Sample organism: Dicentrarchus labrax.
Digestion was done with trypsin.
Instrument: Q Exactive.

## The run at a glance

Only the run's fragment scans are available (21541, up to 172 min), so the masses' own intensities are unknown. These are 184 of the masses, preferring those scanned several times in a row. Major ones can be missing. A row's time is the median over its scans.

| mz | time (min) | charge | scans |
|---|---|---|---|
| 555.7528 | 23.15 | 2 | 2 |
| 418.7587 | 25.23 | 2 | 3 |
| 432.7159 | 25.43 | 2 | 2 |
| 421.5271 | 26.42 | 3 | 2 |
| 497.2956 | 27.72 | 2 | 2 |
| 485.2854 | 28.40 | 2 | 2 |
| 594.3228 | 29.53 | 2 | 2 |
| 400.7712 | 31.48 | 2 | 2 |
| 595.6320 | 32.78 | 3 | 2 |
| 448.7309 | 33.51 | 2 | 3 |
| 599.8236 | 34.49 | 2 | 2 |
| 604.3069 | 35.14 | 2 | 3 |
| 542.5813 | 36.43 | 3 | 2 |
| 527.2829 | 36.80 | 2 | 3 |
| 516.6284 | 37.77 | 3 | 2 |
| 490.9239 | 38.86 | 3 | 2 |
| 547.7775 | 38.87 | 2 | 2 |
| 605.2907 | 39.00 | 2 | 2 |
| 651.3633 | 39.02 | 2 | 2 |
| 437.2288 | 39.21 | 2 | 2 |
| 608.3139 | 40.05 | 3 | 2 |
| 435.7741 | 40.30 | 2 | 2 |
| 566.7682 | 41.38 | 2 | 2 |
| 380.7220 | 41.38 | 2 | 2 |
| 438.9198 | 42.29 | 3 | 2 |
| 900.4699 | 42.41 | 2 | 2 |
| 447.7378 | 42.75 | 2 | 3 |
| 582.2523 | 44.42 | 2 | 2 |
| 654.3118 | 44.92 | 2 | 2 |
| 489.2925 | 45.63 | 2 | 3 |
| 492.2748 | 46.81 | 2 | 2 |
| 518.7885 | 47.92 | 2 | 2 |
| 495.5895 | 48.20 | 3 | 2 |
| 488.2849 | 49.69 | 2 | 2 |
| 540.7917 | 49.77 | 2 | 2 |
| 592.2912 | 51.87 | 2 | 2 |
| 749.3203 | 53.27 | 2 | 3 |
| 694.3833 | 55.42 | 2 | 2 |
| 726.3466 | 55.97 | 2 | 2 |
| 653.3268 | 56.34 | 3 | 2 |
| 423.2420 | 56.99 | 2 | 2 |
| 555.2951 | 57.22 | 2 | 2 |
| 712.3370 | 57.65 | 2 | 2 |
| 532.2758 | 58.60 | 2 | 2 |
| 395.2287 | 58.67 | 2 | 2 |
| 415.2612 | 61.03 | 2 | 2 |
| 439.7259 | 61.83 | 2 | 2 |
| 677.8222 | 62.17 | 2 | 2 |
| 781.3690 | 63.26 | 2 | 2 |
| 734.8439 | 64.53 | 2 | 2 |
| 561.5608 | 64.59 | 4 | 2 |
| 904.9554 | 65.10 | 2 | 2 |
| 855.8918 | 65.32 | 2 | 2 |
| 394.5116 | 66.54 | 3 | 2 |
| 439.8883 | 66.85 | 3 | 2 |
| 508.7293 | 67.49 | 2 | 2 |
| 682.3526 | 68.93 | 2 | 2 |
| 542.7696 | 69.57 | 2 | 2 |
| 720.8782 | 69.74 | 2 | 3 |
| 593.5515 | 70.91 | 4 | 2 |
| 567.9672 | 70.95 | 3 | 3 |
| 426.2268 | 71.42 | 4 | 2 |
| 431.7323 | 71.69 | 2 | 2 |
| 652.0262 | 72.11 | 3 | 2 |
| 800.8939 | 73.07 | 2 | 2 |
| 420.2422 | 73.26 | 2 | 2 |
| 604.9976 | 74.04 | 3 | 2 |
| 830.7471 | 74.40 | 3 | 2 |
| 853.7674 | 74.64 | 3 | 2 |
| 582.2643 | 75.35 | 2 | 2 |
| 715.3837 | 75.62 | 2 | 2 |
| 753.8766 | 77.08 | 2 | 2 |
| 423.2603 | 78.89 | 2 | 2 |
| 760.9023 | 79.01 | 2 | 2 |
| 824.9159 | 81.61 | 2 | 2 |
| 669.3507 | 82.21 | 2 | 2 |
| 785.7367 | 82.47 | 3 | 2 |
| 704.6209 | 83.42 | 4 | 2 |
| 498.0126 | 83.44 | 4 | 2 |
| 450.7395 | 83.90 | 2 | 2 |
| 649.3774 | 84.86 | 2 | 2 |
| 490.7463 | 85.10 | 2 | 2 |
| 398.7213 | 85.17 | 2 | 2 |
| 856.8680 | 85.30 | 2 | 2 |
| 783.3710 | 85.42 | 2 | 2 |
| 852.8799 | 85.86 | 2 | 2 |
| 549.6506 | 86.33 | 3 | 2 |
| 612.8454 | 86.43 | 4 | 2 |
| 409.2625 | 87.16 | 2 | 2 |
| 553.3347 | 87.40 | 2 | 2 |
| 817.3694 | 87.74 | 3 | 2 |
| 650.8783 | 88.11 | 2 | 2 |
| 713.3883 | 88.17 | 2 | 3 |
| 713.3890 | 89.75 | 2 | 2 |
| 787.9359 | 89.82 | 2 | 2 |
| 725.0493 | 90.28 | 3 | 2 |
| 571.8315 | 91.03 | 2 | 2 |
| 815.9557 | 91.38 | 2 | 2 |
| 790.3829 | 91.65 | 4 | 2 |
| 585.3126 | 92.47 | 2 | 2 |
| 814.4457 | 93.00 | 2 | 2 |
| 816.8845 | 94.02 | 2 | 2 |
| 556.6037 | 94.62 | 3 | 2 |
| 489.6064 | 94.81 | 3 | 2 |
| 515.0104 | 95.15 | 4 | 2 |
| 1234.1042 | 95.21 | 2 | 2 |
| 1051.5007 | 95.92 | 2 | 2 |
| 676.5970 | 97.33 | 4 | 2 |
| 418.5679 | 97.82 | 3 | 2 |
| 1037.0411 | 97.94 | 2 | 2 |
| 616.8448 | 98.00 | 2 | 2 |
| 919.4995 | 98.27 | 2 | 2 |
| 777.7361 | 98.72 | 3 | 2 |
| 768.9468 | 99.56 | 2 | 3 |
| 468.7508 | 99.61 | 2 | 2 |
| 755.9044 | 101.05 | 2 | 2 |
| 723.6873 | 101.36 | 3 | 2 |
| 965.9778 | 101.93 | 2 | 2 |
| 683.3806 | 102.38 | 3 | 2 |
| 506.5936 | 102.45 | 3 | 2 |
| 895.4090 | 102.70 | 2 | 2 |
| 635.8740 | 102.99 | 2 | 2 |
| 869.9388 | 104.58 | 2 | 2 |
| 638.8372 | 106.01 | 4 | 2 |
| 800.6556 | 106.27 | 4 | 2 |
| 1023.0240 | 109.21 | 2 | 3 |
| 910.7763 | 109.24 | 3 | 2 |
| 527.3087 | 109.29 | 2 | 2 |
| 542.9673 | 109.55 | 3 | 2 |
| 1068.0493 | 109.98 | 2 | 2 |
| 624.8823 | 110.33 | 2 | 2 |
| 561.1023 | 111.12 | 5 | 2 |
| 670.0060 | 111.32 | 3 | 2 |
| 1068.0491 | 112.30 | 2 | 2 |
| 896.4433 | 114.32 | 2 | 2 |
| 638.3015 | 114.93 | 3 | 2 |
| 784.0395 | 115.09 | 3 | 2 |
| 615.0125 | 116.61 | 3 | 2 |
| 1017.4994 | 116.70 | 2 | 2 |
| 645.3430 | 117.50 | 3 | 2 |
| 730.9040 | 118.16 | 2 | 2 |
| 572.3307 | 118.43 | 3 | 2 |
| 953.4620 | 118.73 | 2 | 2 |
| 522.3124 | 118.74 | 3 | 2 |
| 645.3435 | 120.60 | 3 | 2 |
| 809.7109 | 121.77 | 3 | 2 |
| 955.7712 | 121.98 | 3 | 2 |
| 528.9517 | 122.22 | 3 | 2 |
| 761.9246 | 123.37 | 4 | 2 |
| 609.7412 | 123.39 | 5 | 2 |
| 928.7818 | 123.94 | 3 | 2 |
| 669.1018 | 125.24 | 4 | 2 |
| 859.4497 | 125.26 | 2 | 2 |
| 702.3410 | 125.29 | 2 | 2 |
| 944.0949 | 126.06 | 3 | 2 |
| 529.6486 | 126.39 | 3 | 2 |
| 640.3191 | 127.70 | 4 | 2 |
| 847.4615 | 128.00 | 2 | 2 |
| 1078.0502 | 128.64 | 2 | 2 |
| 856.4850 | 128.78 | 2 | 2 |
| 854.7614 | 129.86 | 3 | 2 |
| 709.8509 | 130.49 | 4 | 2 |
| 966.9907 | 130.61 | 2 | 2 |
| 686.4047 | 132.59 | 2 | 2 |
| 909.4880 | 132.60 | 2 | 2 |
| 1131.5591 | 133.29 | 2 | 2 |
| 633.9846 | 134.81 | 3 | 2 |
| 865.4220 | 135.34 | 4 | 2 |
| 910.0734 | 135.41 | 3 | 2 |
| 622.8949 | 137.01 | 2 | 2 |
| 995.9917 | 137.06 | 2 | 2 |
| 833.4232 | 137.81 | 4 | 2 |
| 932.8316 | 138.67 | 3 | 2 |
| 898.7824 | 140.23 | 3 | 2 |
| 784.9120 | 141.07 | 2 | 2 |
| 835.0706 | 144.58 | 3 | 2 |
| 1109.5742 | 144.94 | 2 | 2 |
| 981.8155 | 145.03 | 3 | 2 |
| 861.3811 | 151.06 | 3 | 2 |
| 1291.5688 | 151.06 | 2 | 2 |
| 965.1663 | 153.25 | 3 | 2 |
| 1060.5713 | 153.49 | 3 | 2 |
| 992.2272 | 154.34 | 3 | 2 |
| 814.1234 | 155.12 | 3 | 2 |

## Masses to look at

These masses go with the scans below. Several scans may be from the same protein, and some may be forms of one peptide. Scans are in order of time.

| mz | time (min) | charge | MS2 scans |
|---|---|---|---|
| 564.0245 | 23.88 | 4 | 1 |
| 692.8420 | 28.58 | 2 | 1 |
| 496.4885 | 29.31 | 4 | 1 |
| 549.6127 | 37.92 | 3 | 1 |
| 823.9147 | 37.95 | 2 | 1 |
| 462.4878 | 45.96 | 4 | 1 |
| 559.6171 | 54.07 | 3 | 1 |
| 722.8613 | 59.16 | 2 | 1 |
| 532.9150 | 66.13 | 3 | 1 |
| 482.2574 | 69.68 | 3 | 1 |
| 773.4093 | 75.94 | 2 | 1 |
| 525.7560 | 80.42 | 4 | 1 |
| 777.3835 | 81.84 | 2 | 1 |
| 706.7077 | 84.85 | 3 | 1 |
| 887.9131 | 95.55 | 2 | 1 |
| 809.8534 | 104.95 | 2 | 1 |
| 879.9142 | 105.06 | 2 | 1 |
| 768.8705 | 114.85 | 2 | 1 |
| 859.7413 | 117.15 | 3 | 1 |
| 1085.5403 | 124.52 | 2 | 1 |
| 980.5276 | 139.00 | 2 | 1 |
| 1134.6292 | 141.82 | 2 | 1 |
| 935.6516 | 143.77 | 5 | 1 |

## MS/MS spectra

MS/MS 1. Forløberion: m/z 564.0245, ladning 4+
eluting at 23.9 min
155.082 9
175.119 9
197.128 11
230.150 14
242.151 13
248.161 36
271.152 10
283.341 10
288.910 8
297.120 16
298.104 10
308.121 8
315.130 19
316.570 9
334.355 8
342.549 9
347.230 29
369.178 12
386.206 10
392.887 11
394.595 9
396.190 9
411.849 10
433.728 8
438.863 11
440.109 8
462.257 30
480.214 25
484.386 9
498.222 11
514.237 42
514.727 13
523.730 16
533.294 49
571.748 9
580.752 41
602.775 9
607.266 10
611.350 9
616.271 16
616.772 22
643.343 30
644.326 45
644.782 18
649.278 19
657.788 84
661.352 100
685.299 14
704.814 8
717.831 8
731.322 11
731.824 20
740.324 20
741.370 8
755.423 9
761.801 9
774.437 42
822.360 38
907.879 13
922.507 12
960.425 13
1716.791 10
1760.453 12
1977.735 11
What each peak is: y2 = 248.161, y3 = 347.230, y4 = 462.257, y5 = 533.294, y6 = 661.352, y7 = 774.437, b2 = 271.152, b4 = 514.237, b6 = 685.299, b7 = 822.360, b8²⁺ = 480.214, b9²⁺ = 523.730, b10²⁺ = 580.752, b11²⁺ = 616.271, b13²⁺ = 740.324, y2-H2O = 230.150, y6-H2O = 643.343, y6-NH3 = 644.326, b9-H2O²⁺ = 514.727, b10-H2O²⁺ = 571.748, b11-H2O²⁺ = 607.266, b12-H2O²⁺ = 657.788, b13-H2O²⁺ = 731.322, int(IQ) = 242.151, int(QAD) = 315.130, b11²⁺+i = 616.772
Call: NRQDNGHHSNATFIQADVTK (prob. 0.99)
Source protein: phosphoethanolamine N-methyltransferase (pmt, A0A8C4F0C1)

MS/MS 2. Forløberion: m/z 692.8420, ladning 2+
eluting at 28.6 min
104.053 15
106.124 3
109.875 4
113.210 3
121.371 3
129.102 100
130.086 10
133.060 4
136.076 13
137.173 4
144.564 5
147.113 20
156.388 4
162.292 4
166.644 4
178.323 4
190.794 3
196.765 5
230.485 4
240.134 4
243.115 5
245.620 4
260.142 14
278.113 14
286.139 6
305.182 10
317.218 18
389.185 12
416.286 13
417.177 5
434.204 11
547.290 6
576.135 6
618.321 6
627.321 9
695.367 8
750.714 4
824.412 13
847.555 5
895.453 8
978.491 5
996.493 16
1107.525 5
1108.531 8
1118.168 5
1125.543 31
What each peak is: y1 = 147.113, y3 = 305.182, y6 = 695.367, y7 = 824.412, y8 = 895.453, y9 = 996.493, y10 = 1125.543, y11²⁺ = 627.321, b2 = 260.142, b3 = 389.185, y1-H2O = 129.102, y1-NH3 = 130.086, y9-H2O = 978.491, y10-H2O = 1107.525, y11-H2O²⁺ = 618.321, b2-NH3 = 243.115, int(NY) = 278.113, imm. M = 104.053, imm. Y = 136.076
Call: MKETAENYLGTK (prob. 0.99)
Source protein: Stress-70 protein, mitochondrial (hspa9, A0A8C4HGC6)

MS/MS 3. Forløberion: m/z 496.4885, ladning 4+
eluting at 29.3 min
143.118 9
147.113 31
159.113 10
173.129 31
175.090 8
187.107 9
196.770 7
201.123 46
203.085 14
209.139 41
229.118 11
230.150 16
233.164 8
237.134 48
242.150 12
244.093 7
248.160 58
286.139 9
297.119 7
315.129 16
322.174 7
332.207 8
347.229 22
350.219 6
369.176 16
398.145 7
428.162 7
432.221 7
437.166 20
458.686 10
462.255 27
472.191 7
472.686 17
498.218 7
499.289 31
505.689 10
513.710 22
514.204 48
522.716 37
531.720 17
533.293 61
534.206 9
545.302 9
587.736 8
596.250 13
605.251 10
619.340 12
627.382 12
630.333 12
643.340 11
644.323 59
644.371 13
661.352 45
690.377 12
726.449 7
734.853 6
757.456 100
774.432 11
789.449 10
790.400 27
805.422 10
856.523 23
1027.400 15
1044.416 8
Relative to scan 1, the neutral mass is about 270.14 Da lighter. The peaks in common include that scan's y2, y3, y4, y5, y6 and y7. Moved by the same mass, divided by the ion's charge: that scan's b4 to 244.093 (b2 here), b13²⁺ to 605.251 (b11²⁺ here).
What each peak is: y1 = 147.113, y2 = 248.160, y3 = 347.229, y4 = 462.255, y5 = 533.293, y6 = 661.352, y7 = 774.432, b2 = 244.093, b10²⁺ = 531.720, b11²⁺ = 605.251, y2-H2O = 230.150, y6-H2O = 643.340, y6-NH3 = 644.323, y6-H2O²⁺ = 322.174, b5-H2O = 534.206, b8-NH3²⁺ = 437.166, b9-H2O²⁺ = 472.191, b9-NH3²⁺ = 472.686, b10-H2O = 1044.416, b10-H2O²⁺ = 522.716, b11-H2O²⁺ = 596.250, int(ADV) = 286.139, int(QAD) = 315.129
Call: QDNGHHSNATFIQADVTK (prob. 0.99)
Source protein: phosphoethanolamine N-methyltransferase (pmt, A0A8C4F0C1)
Another precursor seems to contribute: HVIVLAEGR/2 at m/z 497.30, with b2 = 237.134, b3 = 350.219, y4 = 432.221, y5 = 545.302, y6 = 644.371, y7 = 757.456, y8 = 856.523

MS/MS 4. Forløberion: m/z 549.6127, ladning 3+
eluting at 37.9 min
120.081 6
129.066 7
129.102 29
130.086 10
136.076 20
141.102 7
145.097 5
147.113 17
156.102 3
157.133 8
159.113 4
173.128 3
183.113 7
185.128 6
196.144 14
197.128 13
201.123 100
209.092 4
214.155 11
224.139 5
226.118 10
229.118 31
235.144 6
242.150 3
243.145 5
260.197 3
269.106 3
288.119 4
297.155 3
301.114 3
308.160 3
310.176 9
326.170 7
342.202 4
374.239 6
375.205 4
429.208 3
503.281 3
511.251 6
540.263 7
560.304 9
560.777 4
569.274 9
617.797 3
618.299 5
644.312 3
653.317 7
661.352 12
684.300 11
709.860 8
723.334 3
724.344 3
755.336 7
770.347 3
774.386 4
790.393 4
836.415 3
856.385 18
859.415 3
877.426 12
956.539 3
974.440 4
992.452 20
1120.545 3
What each peak is: y1 = 147.113, y2 = 260.197, y3 = 374.239, y4 = 503.281, y5 = 560.304, y6 = 661.352, y7 = 790.393, y8 = 877.426, y9 = 992.452, y10 = 1120.545, y10²⁺ = 560.777, y11²⁺ = 617.797, y12²⁺ = 653.317, y13²⁺ = 709.860, b2 = 229.118, b3 = 342.202, y1-H2O = 129.102, y1-NH3 = 130.086, y8-H2O = 859.415, y9-H2O = 974.440, a2 = 201.123, int(LA-CO) = 157.133, int(LA) = 185.128, int(NK) = 243.145, int(ETG) = 288.119, int(GEN) = 301.114, int(ANKD) = 429.208, y11²⁺+i = 618.299
Call: DLLANKDSETGENIK (prob. 0.99)
Source protein: Stress-70 protein, mitochondrial (hspa9, A0A8C4HGC6)

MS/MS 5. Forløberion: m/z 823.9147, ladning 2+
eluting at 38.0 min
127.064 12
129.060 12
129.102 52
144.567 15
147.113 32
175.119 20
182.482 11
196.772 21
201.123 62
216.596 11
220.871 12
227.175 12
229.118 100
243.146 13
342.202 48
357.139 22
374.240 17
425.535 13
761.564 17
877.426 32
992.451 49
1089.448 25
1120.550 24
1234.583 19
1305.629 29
Same neutral mass as scan 4, at another charge and at about the same time. Shared peaks include scan 4's b2, b3, y1, y3, y8, y9 and y10.
What each peak is: y1 = 147.113, y3 = 374.240, y8 = 877.426, y9 = 992.451, y10 = 1120.550, y11 = 1234.583, y12 = 1305.629, b2 = 229.118, b3 = 342.202, y1-H2O = 129.102, a2 = 201.123, int(LL) = 227.175, int(NK) = 243.146
Call: DLLANKDSETGENIK (prob. 0.99)
Source protein: Stress-70 protein, mitochondrial (hspa9, A0A8C4HGC6)

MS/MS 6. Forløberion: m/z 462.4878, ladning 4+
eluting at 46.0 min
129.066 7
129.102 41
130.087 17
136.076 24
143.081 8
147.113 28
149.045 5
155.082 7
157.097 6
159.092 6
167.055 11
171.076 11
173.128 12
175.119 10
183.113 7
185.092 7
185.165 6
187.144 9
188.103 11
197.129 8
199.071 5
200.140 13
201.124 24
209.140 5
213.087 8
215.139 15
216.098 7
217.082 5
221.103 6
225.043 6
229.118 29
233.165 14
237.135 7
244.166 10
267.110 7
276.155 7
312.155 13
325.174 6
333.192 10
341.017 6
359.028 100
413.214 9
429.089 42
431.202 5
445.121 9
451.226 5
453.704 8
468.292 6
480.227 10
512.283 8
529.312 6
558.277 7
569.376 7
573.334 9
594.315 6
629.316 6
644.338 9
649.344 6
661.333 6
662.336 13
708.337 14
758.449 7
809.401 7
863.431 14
What each peak is: y1 = 147.113, y2 = 276.155, y3 = 413.214, y4 = 512.283, y5 = 649.344, y5²⁺ = 325.174, y7 = 863.431, b2 = 229.118, b5 = 558.277, b6 = 629.316, y1-H2O = 129.102, y1-NH3 = 130.087, a2 = 201.124
Call: VELTDAQNIDVHVHEK (prob. 0.99)
Source protein: Very-long-chain (3R)-3-hydroxyacyl-CoA dehydratase (hacd3, A0A8P4KB44)

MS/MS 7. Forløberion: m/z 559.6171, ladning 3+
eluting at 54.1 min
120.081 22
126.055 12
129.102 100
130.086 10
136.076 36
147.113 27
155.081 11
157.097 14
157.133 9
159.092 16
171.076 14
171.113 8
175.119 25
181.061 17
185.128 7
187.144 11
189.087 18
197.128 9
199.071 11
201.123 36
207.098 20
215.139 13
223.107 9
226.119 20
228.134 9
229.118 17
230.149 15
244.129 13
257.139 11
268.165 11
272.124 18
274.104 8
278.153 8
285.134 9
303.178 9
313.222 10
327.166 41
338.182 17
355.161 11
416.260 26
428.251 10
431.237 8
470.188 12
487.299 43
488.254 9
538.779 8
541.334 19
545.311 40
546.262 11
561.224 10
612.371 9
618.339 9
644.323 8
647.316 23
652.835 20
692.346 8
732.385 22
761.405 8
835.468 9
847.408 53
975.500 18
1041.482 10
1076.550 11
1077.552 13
What each peak is: y1 = 175.119, y2 = 303.178, y3 = 416.260, y4 = 487.299, y5 = 618.339, y6 = 732.385, y7 = 847.408, y8 = 975.500, y8²⁺ = 488.254, y9 = 1076.550, y9²⁺ = 538.779, y11²⁺ = 652.835, b3 = 274.104, y11-NH3²⁺ = 644.323, b2-H2O = 199.071, b4-H2O = 355.161, b5-H2O = 470.188, b10-H2O = 1041.482, a2 = 189.087, int(SGV-H2O) = 226.119, int(SGV) = 244.129, int(GVD) = 272.124, y9+i = 1077.552
Call: ESGVDLTKDNMALQR (prob. 0.90)
Source protein: Stress-70 protein, mitochondrial (hspa9, A0A8C4HGC6)

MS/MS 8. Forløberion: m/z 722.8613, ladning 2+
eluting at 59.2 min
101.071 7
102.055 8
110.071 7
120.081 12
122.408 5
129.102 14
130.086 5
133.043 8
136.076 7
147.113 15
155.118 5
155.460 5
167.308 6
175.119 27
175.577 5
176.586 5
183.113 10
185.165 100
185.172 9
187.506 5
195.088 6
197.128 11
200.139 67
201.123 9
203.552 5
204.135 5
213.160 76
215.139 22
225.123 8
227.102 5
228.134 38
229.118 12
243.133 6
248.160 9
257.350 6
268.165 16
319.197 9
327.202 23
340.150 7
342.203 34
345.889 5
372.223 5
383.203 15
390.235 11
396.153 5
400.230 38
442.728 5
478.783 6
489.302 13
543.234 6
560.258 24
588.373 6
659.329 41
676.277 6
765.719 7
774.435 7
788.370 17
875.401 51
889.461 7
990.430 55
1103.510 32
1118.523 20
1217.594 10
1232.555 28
What each peak is: y1 = 175.119, y3 = 400.230, y4 = 560.258, y5 = 659.329, y6 = 788.370, y7 = 875.401, y8 = 990.430, y9 = 1103.510, y10 = 1232.555, b2 = 213.160, b3 = 342.203, y3-NH3 = 383.203, y4-NH3 = 543.234, a2 = 185.165, int(VE-CO) = 201.123, int(EI-CO) = 215.139, int(EI-H2O) = 225.123, int(VE) = 229.118, int(EI) = 243.133, imm. Q = 101.071, imm. E = 102.055, imm. C(cam) = 133.043
Call: LVEIDSEVC[Carbamidomethyl]PQR (prob. 0.99)
Source protein: Interferon-induced protein 35 (ifi35, A0A8C4I163)

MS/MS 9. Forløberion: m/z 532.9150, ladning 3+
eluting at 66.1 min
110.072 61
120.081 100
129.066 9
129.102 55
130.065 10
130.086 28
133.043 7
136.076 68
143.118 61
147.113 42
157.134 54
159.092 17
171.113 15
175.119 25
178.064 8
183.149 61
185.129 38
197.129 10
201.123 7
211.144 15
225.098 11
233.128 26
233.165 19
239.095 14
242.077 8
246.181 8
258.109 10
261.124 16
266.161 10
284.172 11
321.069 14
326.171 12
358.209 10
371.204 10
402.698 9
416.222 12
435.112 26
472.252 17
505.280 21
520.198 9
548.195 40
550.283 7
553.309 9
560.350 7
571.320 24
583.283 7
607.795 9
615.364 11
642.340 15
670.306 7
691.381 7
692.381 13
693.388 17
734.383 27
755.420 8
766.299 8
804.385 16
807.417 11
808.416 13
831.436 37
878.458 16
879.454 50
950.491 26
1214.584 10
What each peak is: y1 = 147.113, y2 = 284.172, y3 = 371.204, y4 = 472.252, y5 = 571.320, y6 = 734.383, y7 = 831.436, y7²⁺ = 416.222, b2 = 321.069, b3 = 435.112, b4 = 548.195, b6 = 766.299, y1-H2O = 129.102, y1-NH3 = 130.086, y2-H2O = 266.161, y5-H2O = 553.309, a1 = 133.043, a4 = 520.198, imm. H = 110.072, imm. F = 120.081, imm. Y = 136.076
Call: C[Carbamidomethyl]C[Carbamidomethyl]NLFAPYVTSHK (prob. 0.99)
Source protein: Golgi resident protein GCP60 (acbd3, A0A8C4HJ37)

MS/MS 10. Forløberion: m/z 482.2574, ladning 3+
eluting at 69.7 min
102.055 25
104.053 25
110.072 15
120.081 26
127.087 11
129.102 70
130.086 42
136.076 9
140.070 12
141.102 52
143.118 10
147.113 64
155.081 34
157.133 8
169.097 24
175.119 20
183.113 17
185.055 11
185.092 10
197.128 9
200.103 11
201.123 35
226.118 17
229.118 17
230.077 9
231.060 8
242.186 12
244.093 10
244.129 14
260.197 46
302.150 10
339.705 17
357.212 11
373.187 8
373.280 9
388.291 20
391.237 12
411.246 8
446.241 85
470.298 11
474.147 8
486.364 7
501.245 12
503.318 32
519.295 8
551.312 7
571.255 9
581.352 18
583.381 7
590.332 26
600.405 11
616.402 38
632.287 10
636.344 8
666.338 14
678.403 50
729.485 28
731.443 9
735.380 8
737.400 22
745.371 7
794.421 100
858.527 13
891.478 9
What each peak is: y1 = 147.113, y2 = 260.197, y3 = 388.291, y4 = 503.318, y5 = 616.402, y6 = 729.485, y7 = 858.527, y9²⁺ = 551.312, y11²⁺ = 666.338, b2 = 229.118, y1-H2O = 129.102, y1-NH3 = 130.086, y2-H2O = 242.186, a2 = 201.123, int(IDK) = 357.212, int(LIDK) = 470.298, int(DDNE) = 474.147, imm. E = 102.055
Call: LDDNEELIDKLK (prob. 0.99)
Source protein: Signal recognition particle 54 kDa protein (srp54, A0A8C4NPV1)

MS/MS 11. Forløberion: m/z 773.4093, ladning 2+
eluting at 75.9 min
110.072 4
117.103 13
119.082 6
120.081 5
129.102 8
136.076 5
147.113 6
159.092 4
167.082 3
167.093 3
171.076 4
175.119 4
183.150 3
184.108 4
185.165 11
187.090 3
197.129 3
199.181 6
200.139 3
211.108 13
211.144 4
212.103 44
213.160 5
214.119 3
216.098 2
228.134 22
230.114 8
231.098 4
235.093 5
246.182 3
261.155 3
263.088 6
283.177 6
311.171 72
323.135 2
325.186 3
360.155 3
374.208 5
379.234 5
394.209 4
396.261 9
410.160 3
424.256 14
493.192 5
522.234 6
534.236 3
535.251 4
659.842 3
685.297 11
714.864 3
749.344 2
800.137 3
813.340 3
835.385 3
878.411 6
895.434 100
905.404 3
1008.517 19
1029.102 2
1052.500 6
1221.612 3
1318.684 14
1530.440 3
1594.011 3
What each peak is: y1 = 147.113, y2 = 261.155, y4 = 522.234, y5 = 685.297, y7 = 895.434, y8 = 1008.517, y11 = 1318.684, y11²⁺ = 659.842, b2 = 228.134, b3 = 325.186, y1-H2O = 129.102, y7-NH3 = 878.411, y12-H2O²⁺ = 714.864, b2-NH3 = 211.108, a2 = 200.139, int(PNV) = 311.171, int(PLY) = 374.208, int(PNVI) = 424.256, int(PLYC[Carbamidomethyl]) = 534.236, imm. Y = 136.076
Call: VQPNVIPLYC[Carbamidomethyl]TNK (prob. 0.98)
Source protein: Sodium/potassium-transporting ATPase subunit beta (atp1b1b, A0A8C4GJA0)

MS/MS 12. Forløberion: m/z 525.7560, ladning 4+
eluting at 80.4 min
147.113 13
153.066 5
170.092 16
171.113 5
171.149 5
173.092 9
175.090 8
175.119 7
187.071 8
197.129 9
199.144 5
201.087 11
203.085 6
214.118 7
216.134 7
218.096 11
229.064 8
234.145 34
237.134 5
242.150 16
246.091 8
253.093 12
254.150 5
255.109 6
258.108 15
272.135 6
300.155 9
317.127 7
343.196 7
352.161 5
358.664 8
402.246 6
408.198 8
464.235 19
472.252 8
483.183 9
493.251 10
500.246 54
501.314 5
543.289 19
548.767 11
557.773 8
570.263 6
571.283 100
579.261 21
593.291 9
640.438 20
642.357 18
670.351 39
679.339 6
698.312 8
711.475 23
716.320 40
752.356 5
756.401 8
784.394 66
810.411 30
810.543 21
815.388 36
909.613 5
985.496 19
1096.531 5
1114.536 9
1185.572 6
What each peak is: y1 = 147.113, y2 = 234.145, y4 = 464.235, y5 = 579.261, y6 = 716.320, y6²⁺ = 358.664, y7 = 815.388, y7²⁺ = 408.198, y9 = 985.496, y9²⁺ = 493.251, y10 = 1114.536, y10²⁺ = 557.773, y11 = 1185.572, y11²⁺ = 593.291, b2 = 272.135, b4 = 500.246, b5 = 571.283, b6 = 670.351, b7 = 784.394, y2-H2O = 216.134, y3-H2O²⁺ = 173.092, y6-H2O = 698.312, y10-H2O = 1096.531, y10-H2O²⁺ = 548.767, b2-NH3 = 255.109, a4 = 472.252, a5 = 543.289, a6 = 642.357, a7 = 756.401, int(AV) = 171.113, int(MA-CO) = 175.090, int(EG) = 187.071, int(EA) = 201.087, int(MA) = 203.085, int(VN) = 214.118, int(NM-CO) = 218.096, int(VH) = 237.134, int(NM) = 246.091, int(HD) = 253.093, int(AEG) = 258.108, int(VEA) = 300.155, int(NMA) = 317.127, int(VHD) = 352.161, int(HDTE) = 483.183
Call: DRVEAVNMAEGIVHDTESK (prob. 0.99)
Source protein: Stress-70 protein, mitochondrial (hspa9, A0A8C4HGC6)

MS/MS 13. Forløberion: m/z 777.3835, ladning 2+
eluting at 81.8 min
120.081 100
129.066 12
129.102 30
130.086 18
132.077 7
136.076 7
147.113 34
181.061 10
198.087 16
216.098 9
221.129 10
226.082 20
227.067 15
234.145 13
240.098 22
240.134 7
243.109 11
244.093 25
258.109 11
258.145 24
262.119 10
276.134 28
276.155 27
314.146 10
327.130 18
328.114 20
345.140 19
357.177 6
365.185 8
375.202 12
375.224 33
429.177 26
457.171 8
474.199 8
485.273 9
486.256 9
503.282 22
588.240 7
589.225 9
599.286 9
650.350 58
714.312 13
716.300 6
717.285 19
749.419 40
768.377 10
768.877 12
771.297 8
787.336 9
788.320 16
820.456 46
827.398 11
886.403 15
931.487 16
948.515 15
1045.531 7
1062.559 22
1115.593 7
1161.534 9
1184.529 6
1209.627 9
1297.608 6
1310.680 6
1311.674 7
What each peak is: y1 = 147.113, y2 = 276.155, y3 = 375.224, y4 = 503.282, y5 = 650.350, y6 = 749.419, y7 = 820.456, y8 = 948.515, y9 = 1062.559, y10 = 1209.627, y11 = 1310.680, b2 = 244.093, b3 = 345.140, y1-H2O = 129.102, y1-NH3 = 130.086, y2-H2O = 258.145, y4-H2O = 485.273, y4-NH3 = 486.256, y8-NH3 = 931.487, y9-NH3 = 1045.531, b2-H2O = 226.082, b2-NH3 = 227.067, b3-H2O = 327.130, b3-NH3 = 328.114, b4-H2O = 474.199, b5-H2O = 588.240, b5-NH3 = 589.225, b6-H2O = 716.300, b6-NH3 = 717.285, b7-H2O = 787.336, b7-NH3 = 788.320, b8-H2O = 886.403, b10-H2O = 1161.534, a2 = 216.098, prec-H2O²⁺ = 768.377, prec-NH3²⁺ = 768.877, int(NQ) = 243.109, int(FN) = 262.119, int(FQ) = 276.134, int(NQA) = 314.146, int(QVE) = 357.177, int(VFQ) = 375.202, imm. F = 120.081, y11+i = 1311.674
Call: QDTFNQAVFQVEK (prob. 0.99)
Source protein: Alpha-N-acetylglucosaminidase (naglu, A0A8C4HXA3)
Another precursor seems to contribute: EQLDNQLDAYMSK/2 at m/z 777.86, with y2 = 234.145, b2 = 258.109, y3 = 365.185, y5 = 599.286, y6 = 714.312, y7 = 827.398, y10 = 1184.529, y11 = 1297.608

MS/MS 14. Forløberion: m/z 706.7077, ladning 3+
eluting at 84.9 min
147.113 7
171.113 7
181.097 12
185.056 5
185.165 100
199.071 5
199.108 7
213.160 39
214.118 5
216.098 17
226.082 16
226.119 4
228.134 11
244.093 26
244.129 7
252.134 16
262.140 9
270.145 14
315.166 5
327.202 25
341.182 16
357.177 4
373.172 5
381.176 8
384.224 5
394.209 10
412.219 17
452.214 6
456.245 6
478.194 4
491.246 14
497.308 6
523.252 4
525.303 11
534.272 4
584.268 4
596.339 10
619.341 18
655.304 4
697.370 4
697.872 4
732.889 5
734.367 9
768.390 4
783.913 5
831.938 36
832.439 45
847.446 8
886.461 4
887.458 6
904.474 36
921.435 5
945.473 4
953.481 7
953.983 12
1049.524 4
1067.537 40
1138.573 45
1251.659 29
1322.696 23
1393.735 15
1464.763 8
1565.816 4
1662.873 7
What each peak is: y1 = 147.113, y2 = 262.140, y4 = 491.246, y5 = 619.341, y6 = 734.367, y7 = 847.446, y8 = 904.474, y9 = 1067.537, y9²⁺ = 534.272, y10 = 1138.573, y11 = 1251.659, y12 = 1322.696, y13 = 1393.735, y13²⁺ = 697.370, y14 = 1464.763, y14²⁺ = 732.889, y15 = 1565.816, y16 = 1662.873, y16²⁺ = 831.938, y18²⁺ = 953.481, b2 = 213.160, b3 = 327.202, b4 = 456.245, y2-H2O = 244.129, y3-NH3 = 373.172, y8-H2O = 886.461, y9-H2O = 1049.524, a2 = 185.165, int(GL) = 171.113, int(PT-H2O) = 181.097, int(PT) = 199.108, int(AAA) = 214.118, int(NE-CO) = 216.098, int(NE-H2O) = 226.082, int(IN) = 228.134, int(NE) = 244.093, int(PTA-H2O) = 252.134, int(PTA) = 270.145, int(TAAA) = 315.166, int(PTAA) = 341.182, int(INE) = 357.177, int(PTAAA) = 412.219, int(PTAAAL) = 525.303, y13²⁺+i = 697.872, y16²⁺+i = 832.439, y18²⁺+i = 953.983
Call: VINEPTAAALAYGLDKTQDK (prob. 0.99)
Source protein: Stress-70 protein, mitochondrial (hspa9, A0A8C4HGC6)

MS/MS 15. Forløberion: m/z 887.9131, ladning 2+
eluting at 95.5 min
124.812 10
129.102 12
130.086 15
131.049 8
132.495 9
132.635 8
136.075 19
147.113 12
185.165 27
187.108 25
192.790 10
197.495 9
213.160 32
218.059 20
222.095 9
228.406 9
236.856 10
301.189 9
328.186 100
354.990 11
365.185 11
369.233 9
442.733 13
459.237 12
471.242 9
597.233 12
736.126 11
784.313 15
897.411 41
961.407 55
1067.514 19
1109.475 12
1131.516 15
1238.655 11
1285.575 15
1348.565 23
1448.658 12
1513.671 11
What each peak is: y1 = 147.113, y3 = 365.185, y9 = 961.407, y11 = 1131.516, y13 = 1348.565, b2 = 213.160, b3 = 328.186, y1-H2O = 129.102, y1-NH3 = 130.086, y3-CH4SO = 301.189, y9-CH4SO = 897.411, y11-CH4SO = 1067.514, a2 = 185.165, int(GC[Carbamidomethyl]) = 218.059, imm. Y = 136.075
Call: VLDVGC[Carbamidomethyl]GIGGGDFYM[Oxidation]AK (prob. 0.90)
Source protein: phosphoethanolamine N-methyltransferase (pmt, A0A8C4F0C1)

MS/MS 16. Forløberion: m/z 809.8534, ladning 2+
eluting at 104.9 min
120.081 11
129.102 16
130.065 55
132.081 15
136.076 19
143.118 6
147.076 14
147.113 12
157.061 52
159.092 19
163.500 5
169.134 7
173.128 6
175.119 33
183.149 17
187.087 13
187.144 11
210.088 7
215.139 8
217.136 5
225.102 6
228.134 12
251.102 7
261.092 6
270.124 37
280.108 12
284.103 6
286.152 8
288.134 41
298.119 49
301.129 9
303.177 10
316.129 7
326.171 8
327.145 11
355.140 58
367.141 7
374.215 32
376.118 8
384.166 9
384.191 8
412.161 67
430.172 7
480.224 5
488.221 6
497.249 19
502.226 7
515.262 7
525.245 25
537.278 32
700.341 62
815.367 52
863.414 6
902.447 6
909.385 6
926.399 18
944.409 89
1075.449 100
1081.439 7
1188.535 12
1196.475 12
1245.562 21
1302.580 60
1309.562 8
What each peak is: y1 = 175.119, y2 = 303.177, y3 = 374.215, y4 = 537.278, y5 = 700.341, y6 = 815.367, y7 = 944.409, y8 = 1075.449, y9 = 1188.535, y10 = 1245.562, y11 = 1302.580, b2 = 316.129, b4 = 430.172, b9 = 1081.439, y2-NH3 = 286.152, y7-H2O = 926.399, b2-H2O = 298.119, b3-H2O = 355.140, b4-H2O = 412.161, b5-H2O = 525.245, a2 = 288.134, int(GGL) = 228.134, int(ME) = 261.092, int(WGG) = 301.129, int(MED) = 376.118, imm. Y = 136.076, imm. W = 159.092
Call: EWGGLMEDYYAQR isolated at M+1 (prob. 0.99)
Source protein: Alpha-N-acetylglucosaminidase (naglu, A0A8C4HXA3)

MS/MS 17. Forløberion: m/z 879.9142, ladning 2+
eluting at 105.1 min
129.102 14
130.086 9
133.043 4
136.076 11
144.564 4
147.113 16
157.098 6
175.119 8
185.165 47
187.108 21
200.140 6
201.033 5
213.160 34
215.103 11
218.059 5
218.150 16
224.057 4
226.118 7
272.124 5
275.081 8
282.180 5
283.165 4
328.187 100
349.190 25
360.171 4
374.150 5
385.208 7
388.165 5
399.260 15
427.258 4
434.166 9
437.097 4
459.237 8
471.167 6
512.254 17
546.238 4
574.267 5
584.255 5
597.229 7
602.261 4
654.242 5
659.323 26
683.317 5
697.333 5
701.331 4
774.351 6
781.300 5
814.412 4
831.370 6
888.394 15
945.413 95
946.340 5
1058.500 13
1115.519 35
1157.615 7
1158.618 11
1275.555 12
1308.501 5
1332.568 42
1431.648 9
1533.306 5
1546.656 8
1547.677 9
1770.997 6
Compared with scan 15, the neutral mass is about 16.00 Da lighter. The peaks in common include scan 15's b2, b3 and y1. Moved by the same mass: scan 15's y3 to 349.190, y9 to 945.413, y11 to 1115.519, y13 to 1332.568.
What each peak is: y1 = 147.113, y2 = 218.150, y3 = 349.190, y4 = 512.254, y5 = 659.323, y6 = 774.351, y7 = 831.370, y8 = 888.394, y9 = 945.413, y10 = 1058.500, y11 = 1115.519, y12 = 1275.555, y13 = 1332.568, y14 = 1431.648, y15 = 1546.656, b2 = 213.160, b3 = 328.187, b4 = 427.258, b7 = 701.331, b8 = 814.412, y1-H2O = 129.102, y1-NH3 = 130.086, y2-H2O = 200.140, b7-H2O = 683.317, a2 = 185.165, a4 = 399.260, int(VG) = 157.098, int(DV-CO) = 187.108, int(DV) = 215.103, int(GC[Carbamidomethyl]) = 218.059, int(DVG) = 272.124, int(GC[Carbamidomethyl]G) = 275.081, int(VGC[Carbamidomethyl]G) = 374.150, int(LDVG) = 385.208, int(GC[Carbamidomethyl]GI) = 388.165, imm. C(cam) = 133.043, imm. Y = 136.076
Call: VLDVGC[Carbamidomethyl]GIGGGDFYMAK (prob. 0.99)
Source protein: phosphoethanolamine N-methyltransferase (pmt, A0A8C4F0C1)

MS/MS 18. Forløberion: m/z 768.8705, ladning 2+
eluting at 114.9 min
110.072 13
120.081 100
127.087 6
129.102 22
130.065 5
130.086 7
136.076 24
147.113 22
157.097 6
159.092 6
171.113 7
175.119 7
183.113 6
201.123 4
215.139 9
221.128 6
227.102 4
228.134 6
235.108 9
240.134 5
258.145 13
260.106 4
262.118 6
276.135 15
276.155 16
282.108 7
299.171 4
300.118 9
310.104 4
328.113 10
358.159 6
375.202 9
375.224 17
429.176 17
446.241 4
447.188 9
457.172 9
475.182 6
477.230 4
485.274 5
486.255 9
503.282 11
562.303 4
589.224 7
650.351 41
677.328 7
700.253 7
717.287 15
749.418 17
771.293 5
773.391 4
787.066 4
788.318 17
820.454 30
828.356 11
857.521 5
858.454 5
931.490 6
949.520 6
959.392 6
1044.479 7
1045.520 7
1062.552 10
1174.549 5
Relative to scan 13, the neutral mass is about 17.03 Da lighter. The peaks in common include scan 13's y1, y2, y3, y4, y5, y6, y7 and y9. Moved by the same mass: that scan's b3 to 328.113.
What each peak is: y1 = 147.113, y2 = 276.155, y3 = 375.224, y4 = 503.282, y5 = 650.351, y6 = 749.418, y7 = 820.454, y9 = 1062.552, b3 = 328.113, b4 = 475.182, b5 = 589.224, b6 = 717.287, b7 = 788.318, y1-H2O = 129.102, y1-NH3 = 130.086, y2-H2O = 258.145, y4-H2O = 485.274, y4-NH3 = 486.255, y8-NH3 = 931.490, y9-NH3 = 1045.520, b3-H2O = 310.104, b4-H2O = 457.172, b6-NH3 = 700.253, b7-NH3 = 771.293, a3 = 300.118, a4 = 447.188, int(AV) = 171.113, int(QV) = 228.134, int(FN) = 262.118, int(FQ) = 276.135, int(QAV) = 299.171, int(VFQ) = 375.202, int(QAVF) = 446.241, imm. F = 120.081
Call: [Gln->pyro-Glu]-QDTFNQAVFQVEK (prob. 0.99)
Source protein: Alpha-N-acetylglucosaminidase (naglu, A0A8C4HXA3)

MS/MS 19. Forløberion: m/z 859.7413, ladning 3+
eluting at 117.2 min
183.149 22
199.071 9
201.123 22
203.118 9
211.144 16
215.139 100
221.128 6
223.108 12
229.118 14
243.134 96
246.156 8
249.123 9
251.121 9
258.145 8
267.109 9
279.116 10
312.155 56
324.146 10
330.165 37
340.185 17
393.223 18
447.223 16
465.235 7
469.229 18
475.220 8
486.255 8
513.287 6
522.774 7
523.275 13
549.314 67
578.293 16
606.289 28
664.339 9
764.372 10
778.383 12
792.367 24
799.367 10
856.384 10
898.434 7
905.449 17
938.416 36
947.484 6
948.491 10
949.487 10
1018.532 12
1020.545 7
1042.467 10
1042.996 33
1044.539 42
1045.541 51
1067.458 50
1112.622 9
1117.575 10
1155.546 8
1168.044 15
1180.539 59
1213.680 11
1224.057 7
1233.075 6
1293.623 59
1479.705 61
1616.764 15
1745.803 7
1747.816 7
What each peak is: y2 = 246.156, y3 = 393.223, y5 = 549.314, y6 = 664.339, y7 = 778.383, y8 = 938.416, y9 = 1067.458, y10 = 1180.539, y11 = 1293.623, y12 = 1479.705, y13 = 1616.764, y14 = 1745.803, y17²⁺ = 1042.996, y19²⁺ = 1168.044, b2 = 243.134, b3 = 330.165, y20-NH3²⁺ = 1224.057, b3-H2O = 312.155, b4-H2O = 475.220, a2 = 215.139, int(PI-CO) = 183.149, int(PI) = 211.144, int(EH) = 267.109, int(HW) = 324.146, int(PIE) = 340.185, int(PIEE) = 469.229, int(PIEEH) = 606.289, int(PIEEHW) = 792.367
Call: IESYPIEEHWIIEC[Carbamidomethyl]NDGVFAR (prob. 0.99)
Source protein: Guanidinoacetate N-methyltransferase (gamt, A0A8C4I4X9)

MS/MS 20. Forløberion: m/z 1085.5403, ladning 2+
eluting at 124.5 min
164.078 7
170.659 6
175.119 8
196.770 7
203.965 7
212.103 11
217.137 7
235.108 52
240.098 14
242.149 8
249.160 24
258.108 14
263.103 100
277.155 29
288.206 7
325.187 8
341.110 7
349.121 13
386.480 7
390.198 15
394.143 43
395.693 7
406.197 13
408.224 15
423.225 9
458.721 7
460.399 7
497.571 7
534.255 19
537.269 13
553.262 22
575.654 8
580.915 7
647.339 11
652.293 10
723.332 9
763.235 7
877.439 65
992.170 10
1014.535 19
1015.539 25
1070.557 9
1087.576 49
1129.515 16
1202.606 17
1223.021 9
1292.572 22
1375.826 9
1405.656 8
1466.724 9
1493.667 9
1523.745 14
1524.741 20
What each peak is: y3 = 390.198, y4 = 553.262, y7 = 877.439, y9 = 1087.576, y10 = 1202.606, y12 = 1466.724, y13 = 1523.745, b2 = 277.155, b3 = 406.197, b4 = 534.255, b5 = 647.339, y9-NH3 = 1070.557, a2 = 249.160, int(LPN) = 325.187, int(DPLP) = 423.225, y13+i = 1524.741
Call: YLEQLGTYDPLPNIYNEK (prob. 0.99)
Source protein: Small ribosomal subunit protein bS16m (mrps16, A0A8P4K128)

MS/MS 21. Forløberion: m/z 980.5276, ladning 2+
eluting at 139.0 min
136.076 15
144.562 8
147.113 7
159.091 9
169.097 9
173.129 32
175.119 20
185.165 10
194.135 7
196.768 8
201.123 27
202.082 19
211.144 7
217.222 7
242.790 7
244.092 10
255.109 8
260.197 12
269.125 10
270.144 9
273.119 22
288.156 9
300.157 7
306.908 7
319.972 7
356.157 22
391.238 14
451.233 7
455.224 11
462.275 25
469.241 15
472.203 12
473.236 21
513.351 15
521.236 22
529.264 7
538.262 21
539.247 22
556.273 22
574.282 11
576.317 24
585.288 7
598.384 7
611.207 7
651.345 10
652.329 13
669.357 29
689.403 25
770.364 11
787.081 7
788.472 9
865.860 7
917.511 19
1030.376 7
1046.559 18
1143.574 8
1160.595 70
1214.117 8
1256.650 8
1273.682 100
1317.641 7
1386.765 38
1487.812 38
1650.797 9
What each peak is: y1 = 147.113, y2 = 260.197, y3 = 391.238, y4 = 462.275, y5 = 576.317, y6 = 689.403, y7 = 788.472, y8 = 917.511, y9 = 1046.559, y10 = 1160.595, y11 = 1273.682, y12 = 1386.765, y13 = 1487.812, b2 = 201.123, b3 = 288.156, b5 = 473.236, b6 = 574.282, y10-NH3 = 1143.574, y11-NH3 = 1256.650, b3-H2O = 270.144, b5-H2O = 455.224, b6-H2O = 556.273, b7-H2O = 669.357, a2 = 173.129, int(SN) = 202.082, int(NE) = 244.092, int(SNA-H2O) = 255.109, int(SNA) = 273.119, int(NEEV) = 472.203
Call: SLSNATIINEEVLNAMLK (prob. 0.99)
Source protein: Signal recognition particle 54 kDa protein (srp54, A0A8C4NPV1)

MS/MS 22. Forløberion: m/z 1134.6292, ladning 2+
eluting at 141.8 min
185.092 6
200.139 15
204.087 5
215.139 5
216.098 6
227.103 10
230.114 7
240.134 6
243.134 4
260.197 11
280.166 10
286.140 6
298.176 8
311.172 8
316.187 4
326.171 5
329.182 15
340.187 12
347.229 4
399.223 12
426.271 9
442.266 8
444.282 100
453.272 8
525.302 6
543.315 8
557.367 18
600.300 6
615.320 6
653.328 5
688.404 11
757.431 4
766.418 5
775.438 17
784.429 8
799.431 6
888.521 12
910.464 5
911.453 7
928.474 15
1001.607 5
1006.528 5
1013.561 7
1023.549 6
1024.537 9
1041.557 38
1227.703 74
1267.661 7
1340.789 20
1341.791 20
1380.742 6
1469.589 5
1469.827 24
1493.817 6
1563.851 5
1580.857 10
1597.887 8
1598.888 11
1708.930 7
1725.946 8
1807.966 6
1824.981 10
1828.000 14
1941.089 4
What each peak is: y2 = 260.197, y3 = 347.229, y4 = 444.282, y5 = 557.367, y6 = 688.404, y7 = 775.438, y8 = 888.521, y9 = 1001.607, y11 = 1227.703, y12 = 1340.789, y13 = 1469.827, y14 = 1597.887, y15 = 1725.946, b2 = 200.139, b3 = 329.182, b4 = 442.266, b5 = 543.315, b7 = 799.431, b8 = 928.474, b9 = 1041.557, b11 = 1267.661, b12 = 1380.742, b13 = 1493.817, b14 = 1580.857, b16 = 1824.981, y4-H2O = 426.271, y7-H2O = 757.431, y15-NH3 = 1708.930, b3-H2O = 311.172, b5-H2O = 525.302, b8-H2O = 910.464, b8-NH3 = 911.453, b9-H2O = 1023.549, b9-NH3 = 1024.537, b16-NH3 = 1807.966, a9 = 1013.561, int(PS) = 185.092, int(LT) = 215.139, int(PE) = 227.103, int(TQ) = 230.114, int(EL) = 243.134, int(LPS-H2O) = 280.166, int(LPS) = 298.176, int(ELP) = 340.187, int(LPEI) = 453.272, y12+i = 1341.791, y14+i = 1598.888
Call: AKELTQQELPEILSMLPSLK (prob. 0.99)
Source protein: phosphoethanolamine N-methyltransferase (pmt, A0A8C4F0C1)

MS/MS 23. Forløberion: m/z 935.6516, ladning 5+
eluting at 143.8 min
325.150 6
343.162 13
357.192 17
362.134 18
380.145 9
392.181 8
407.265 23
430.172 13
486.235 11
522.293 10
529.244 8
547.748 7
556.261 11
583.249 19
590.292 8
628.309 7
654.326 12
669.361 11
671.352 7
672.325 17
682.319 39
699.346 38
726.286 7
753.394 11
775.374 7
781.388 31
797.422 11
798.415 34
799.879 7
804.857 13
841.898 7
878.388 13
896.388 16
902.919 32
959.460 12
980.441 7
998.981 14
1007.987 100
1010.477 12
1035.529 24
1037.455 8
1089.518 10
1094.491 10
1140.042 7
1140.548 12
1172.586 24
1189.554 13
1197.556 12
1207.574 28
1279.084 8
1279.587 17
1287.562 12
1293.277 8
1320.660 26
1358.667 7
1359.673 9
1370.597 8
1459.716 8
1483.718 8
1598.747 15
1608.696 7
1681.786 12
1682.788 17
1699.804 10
What each peak is: y3 = 407.265, y4 = 522.293, y5 = 669.361, y6 = 797.422, y8 = 1035.529, y9 = 1172.586, y10 = 1358.667, y11 = 1459.716, y14²⁺ = 902.919, y15²⁺ = 959.460, y16²⁺ = 1007.987, y16³⁺ = 672.325, y17²⁺ = 1089.518, y18²⁺ = 1140.042, y19²⁺ = 1197.556, y20²⁺ = 1279.084, b3 = 357.192, b4 = 486.235, b6 = 699.346, b7 = 798.415, b33³⁺ = 1293.277, y16-H2O²⁺ = 998.981, b5-NH3 = 583.249, b6-NH3 = 682.319, b7-NH3 = 781.388, a6 = 671.352, int(ENV-H2O) = 325.150, int(ENV) = 343.162, int(YDT-H2O) = 362.134, int(YDT) = 380.145, int(LYD) = 392.181, int(WEN) = 430.172, int(WENV) = 529.244, int(PLSEE) = 556.261, int(PDNHFD) = 726.286, y18²⁺+i = 1140.548, y20²⁺+i = 1279.587, y10+i = 1359.673
Call: GLWENVVPTLPDNHFDGILYDTYPLSEETWHTHQFDFIK (prob. 0.99)
Source protein: Guanidinoacetate N-methyltransferase (gamt, A0A8C4I4X9)

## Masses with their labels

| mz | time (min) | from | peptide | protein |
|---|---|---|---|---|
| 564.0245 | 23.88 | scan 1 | NRQDNGHHSNATFIQADVTK | pmt |
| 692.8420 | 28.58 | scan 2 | MKETAENYLGTK | hspa9 |
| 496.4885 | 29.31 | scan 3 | QDNGHHSNATFIQADVTK | pmt |
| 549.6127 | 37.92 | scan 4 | DLLANKDSETGENIK | hspa9 |
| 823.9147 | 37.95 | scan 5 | DLLANKDSETGENIK | hspa9 |
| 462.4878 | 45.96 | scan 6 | VELTDAQNIDVHVHEK | hacd3 |
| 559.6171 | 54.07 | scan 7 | ESGVDLTKDNMALQR | hspa9 |
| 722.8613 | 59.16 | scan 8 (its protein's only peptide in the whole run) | LVEIDSEVC[Carbamidomethyl]PQR | ifi35 (rests on one peptide) |
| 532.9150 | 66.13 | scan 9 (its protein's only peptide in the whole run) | C[Carbamidomethyl]C[Carbamidomethyl]NLFAPYVTSHK | acbd3 (rests on one peptide) |
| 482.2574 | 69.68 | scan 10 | LDDNEELIDKLK | srp54 |
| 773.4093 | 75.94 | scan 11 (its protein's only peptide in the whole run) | VQPNVIPLYC[Carbamidomethyl]TNK | atp1b1b (rests on one peptide) |
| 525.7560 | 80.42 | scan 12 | DRVEAVNMAEGIVHDTESK | hspa9 |
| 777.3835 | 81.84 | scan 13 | QDTFNQAVFQVEK | naglu |
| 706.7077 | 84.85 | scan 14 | VINEPTAAALAYGLDKTQDK | hspa9 |
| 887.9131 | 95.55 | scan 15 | VLDVGC[Carbamidomethyl]GIGGGDFYM[Oxidation]AK | pmt |
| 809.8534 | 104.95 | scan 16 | EWGGLMEDYYAQR isolated at M+1 | naglu |
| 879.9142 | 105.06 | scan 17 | VLDVGC[Carbamidomethyl]GIGGGDFYMAK | pmt |
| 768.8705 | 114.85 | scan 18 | [Gln->pyro-Glu]-QDTFNQAVFQVEK | naglu |
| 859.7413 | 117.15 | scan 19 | IESYPIEEHWIIEC[Carbamidomethyl]NDGVFAR | gamt |
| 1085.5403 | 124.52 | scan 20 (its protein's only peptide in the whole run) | YLEQLGTYDPLPNIYNEK | mrps16 (rests on one peptide) |
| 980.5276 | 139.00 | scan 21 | SLSNATIINEEVLNAMLK | srp54 |
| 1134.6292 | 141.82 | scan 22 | AKELTQQELPEILSMLPSLK | pmt |
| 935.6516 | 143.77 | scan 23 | GLWENVVPTLPDNHFDGILYDTYPLSEETWHTHQFDFIK | gamt |

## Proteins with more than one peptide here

- Scans 1, 3, 15, 17 and 22: 4 peptides of phosphoethanolamine N-methyltransferase (pmt, A0A8C4F0C1). These scans cover residues 34-53, 91-110 and 290-306 of its 496 residues.
- Scans 2, 4, 5, 7, 12 and 14: 5 peptides of Stress-70 protein, mitochondrial (hspa9, A0A8C4HGC6). These scans cover residues 174-185, 219-238, 293-307, 577-595 and 620-634 of its 685 residues.
- Scans 10 and 21: 2 peptides of Signal recognition particle 54 kDa protein (srp54, A0A8C4NPV1). These scans cover residues 16-33 and 316-327 of its 508 residues.
- Scans 13, 16 and 18: 2 peptides of Alpha-N-acetylglucosaminidase (naglu, A0A8C4HXA3). These scans cover residues 671-683 and 703-715 of its 751 residues.
- Scans 19 and 23: 2 peptides of Guanidinoacetate N-methyltransferase (gamt, A0A8C4I4X9). These scans cover residues 77-97 and 114-152 of its 235 residues.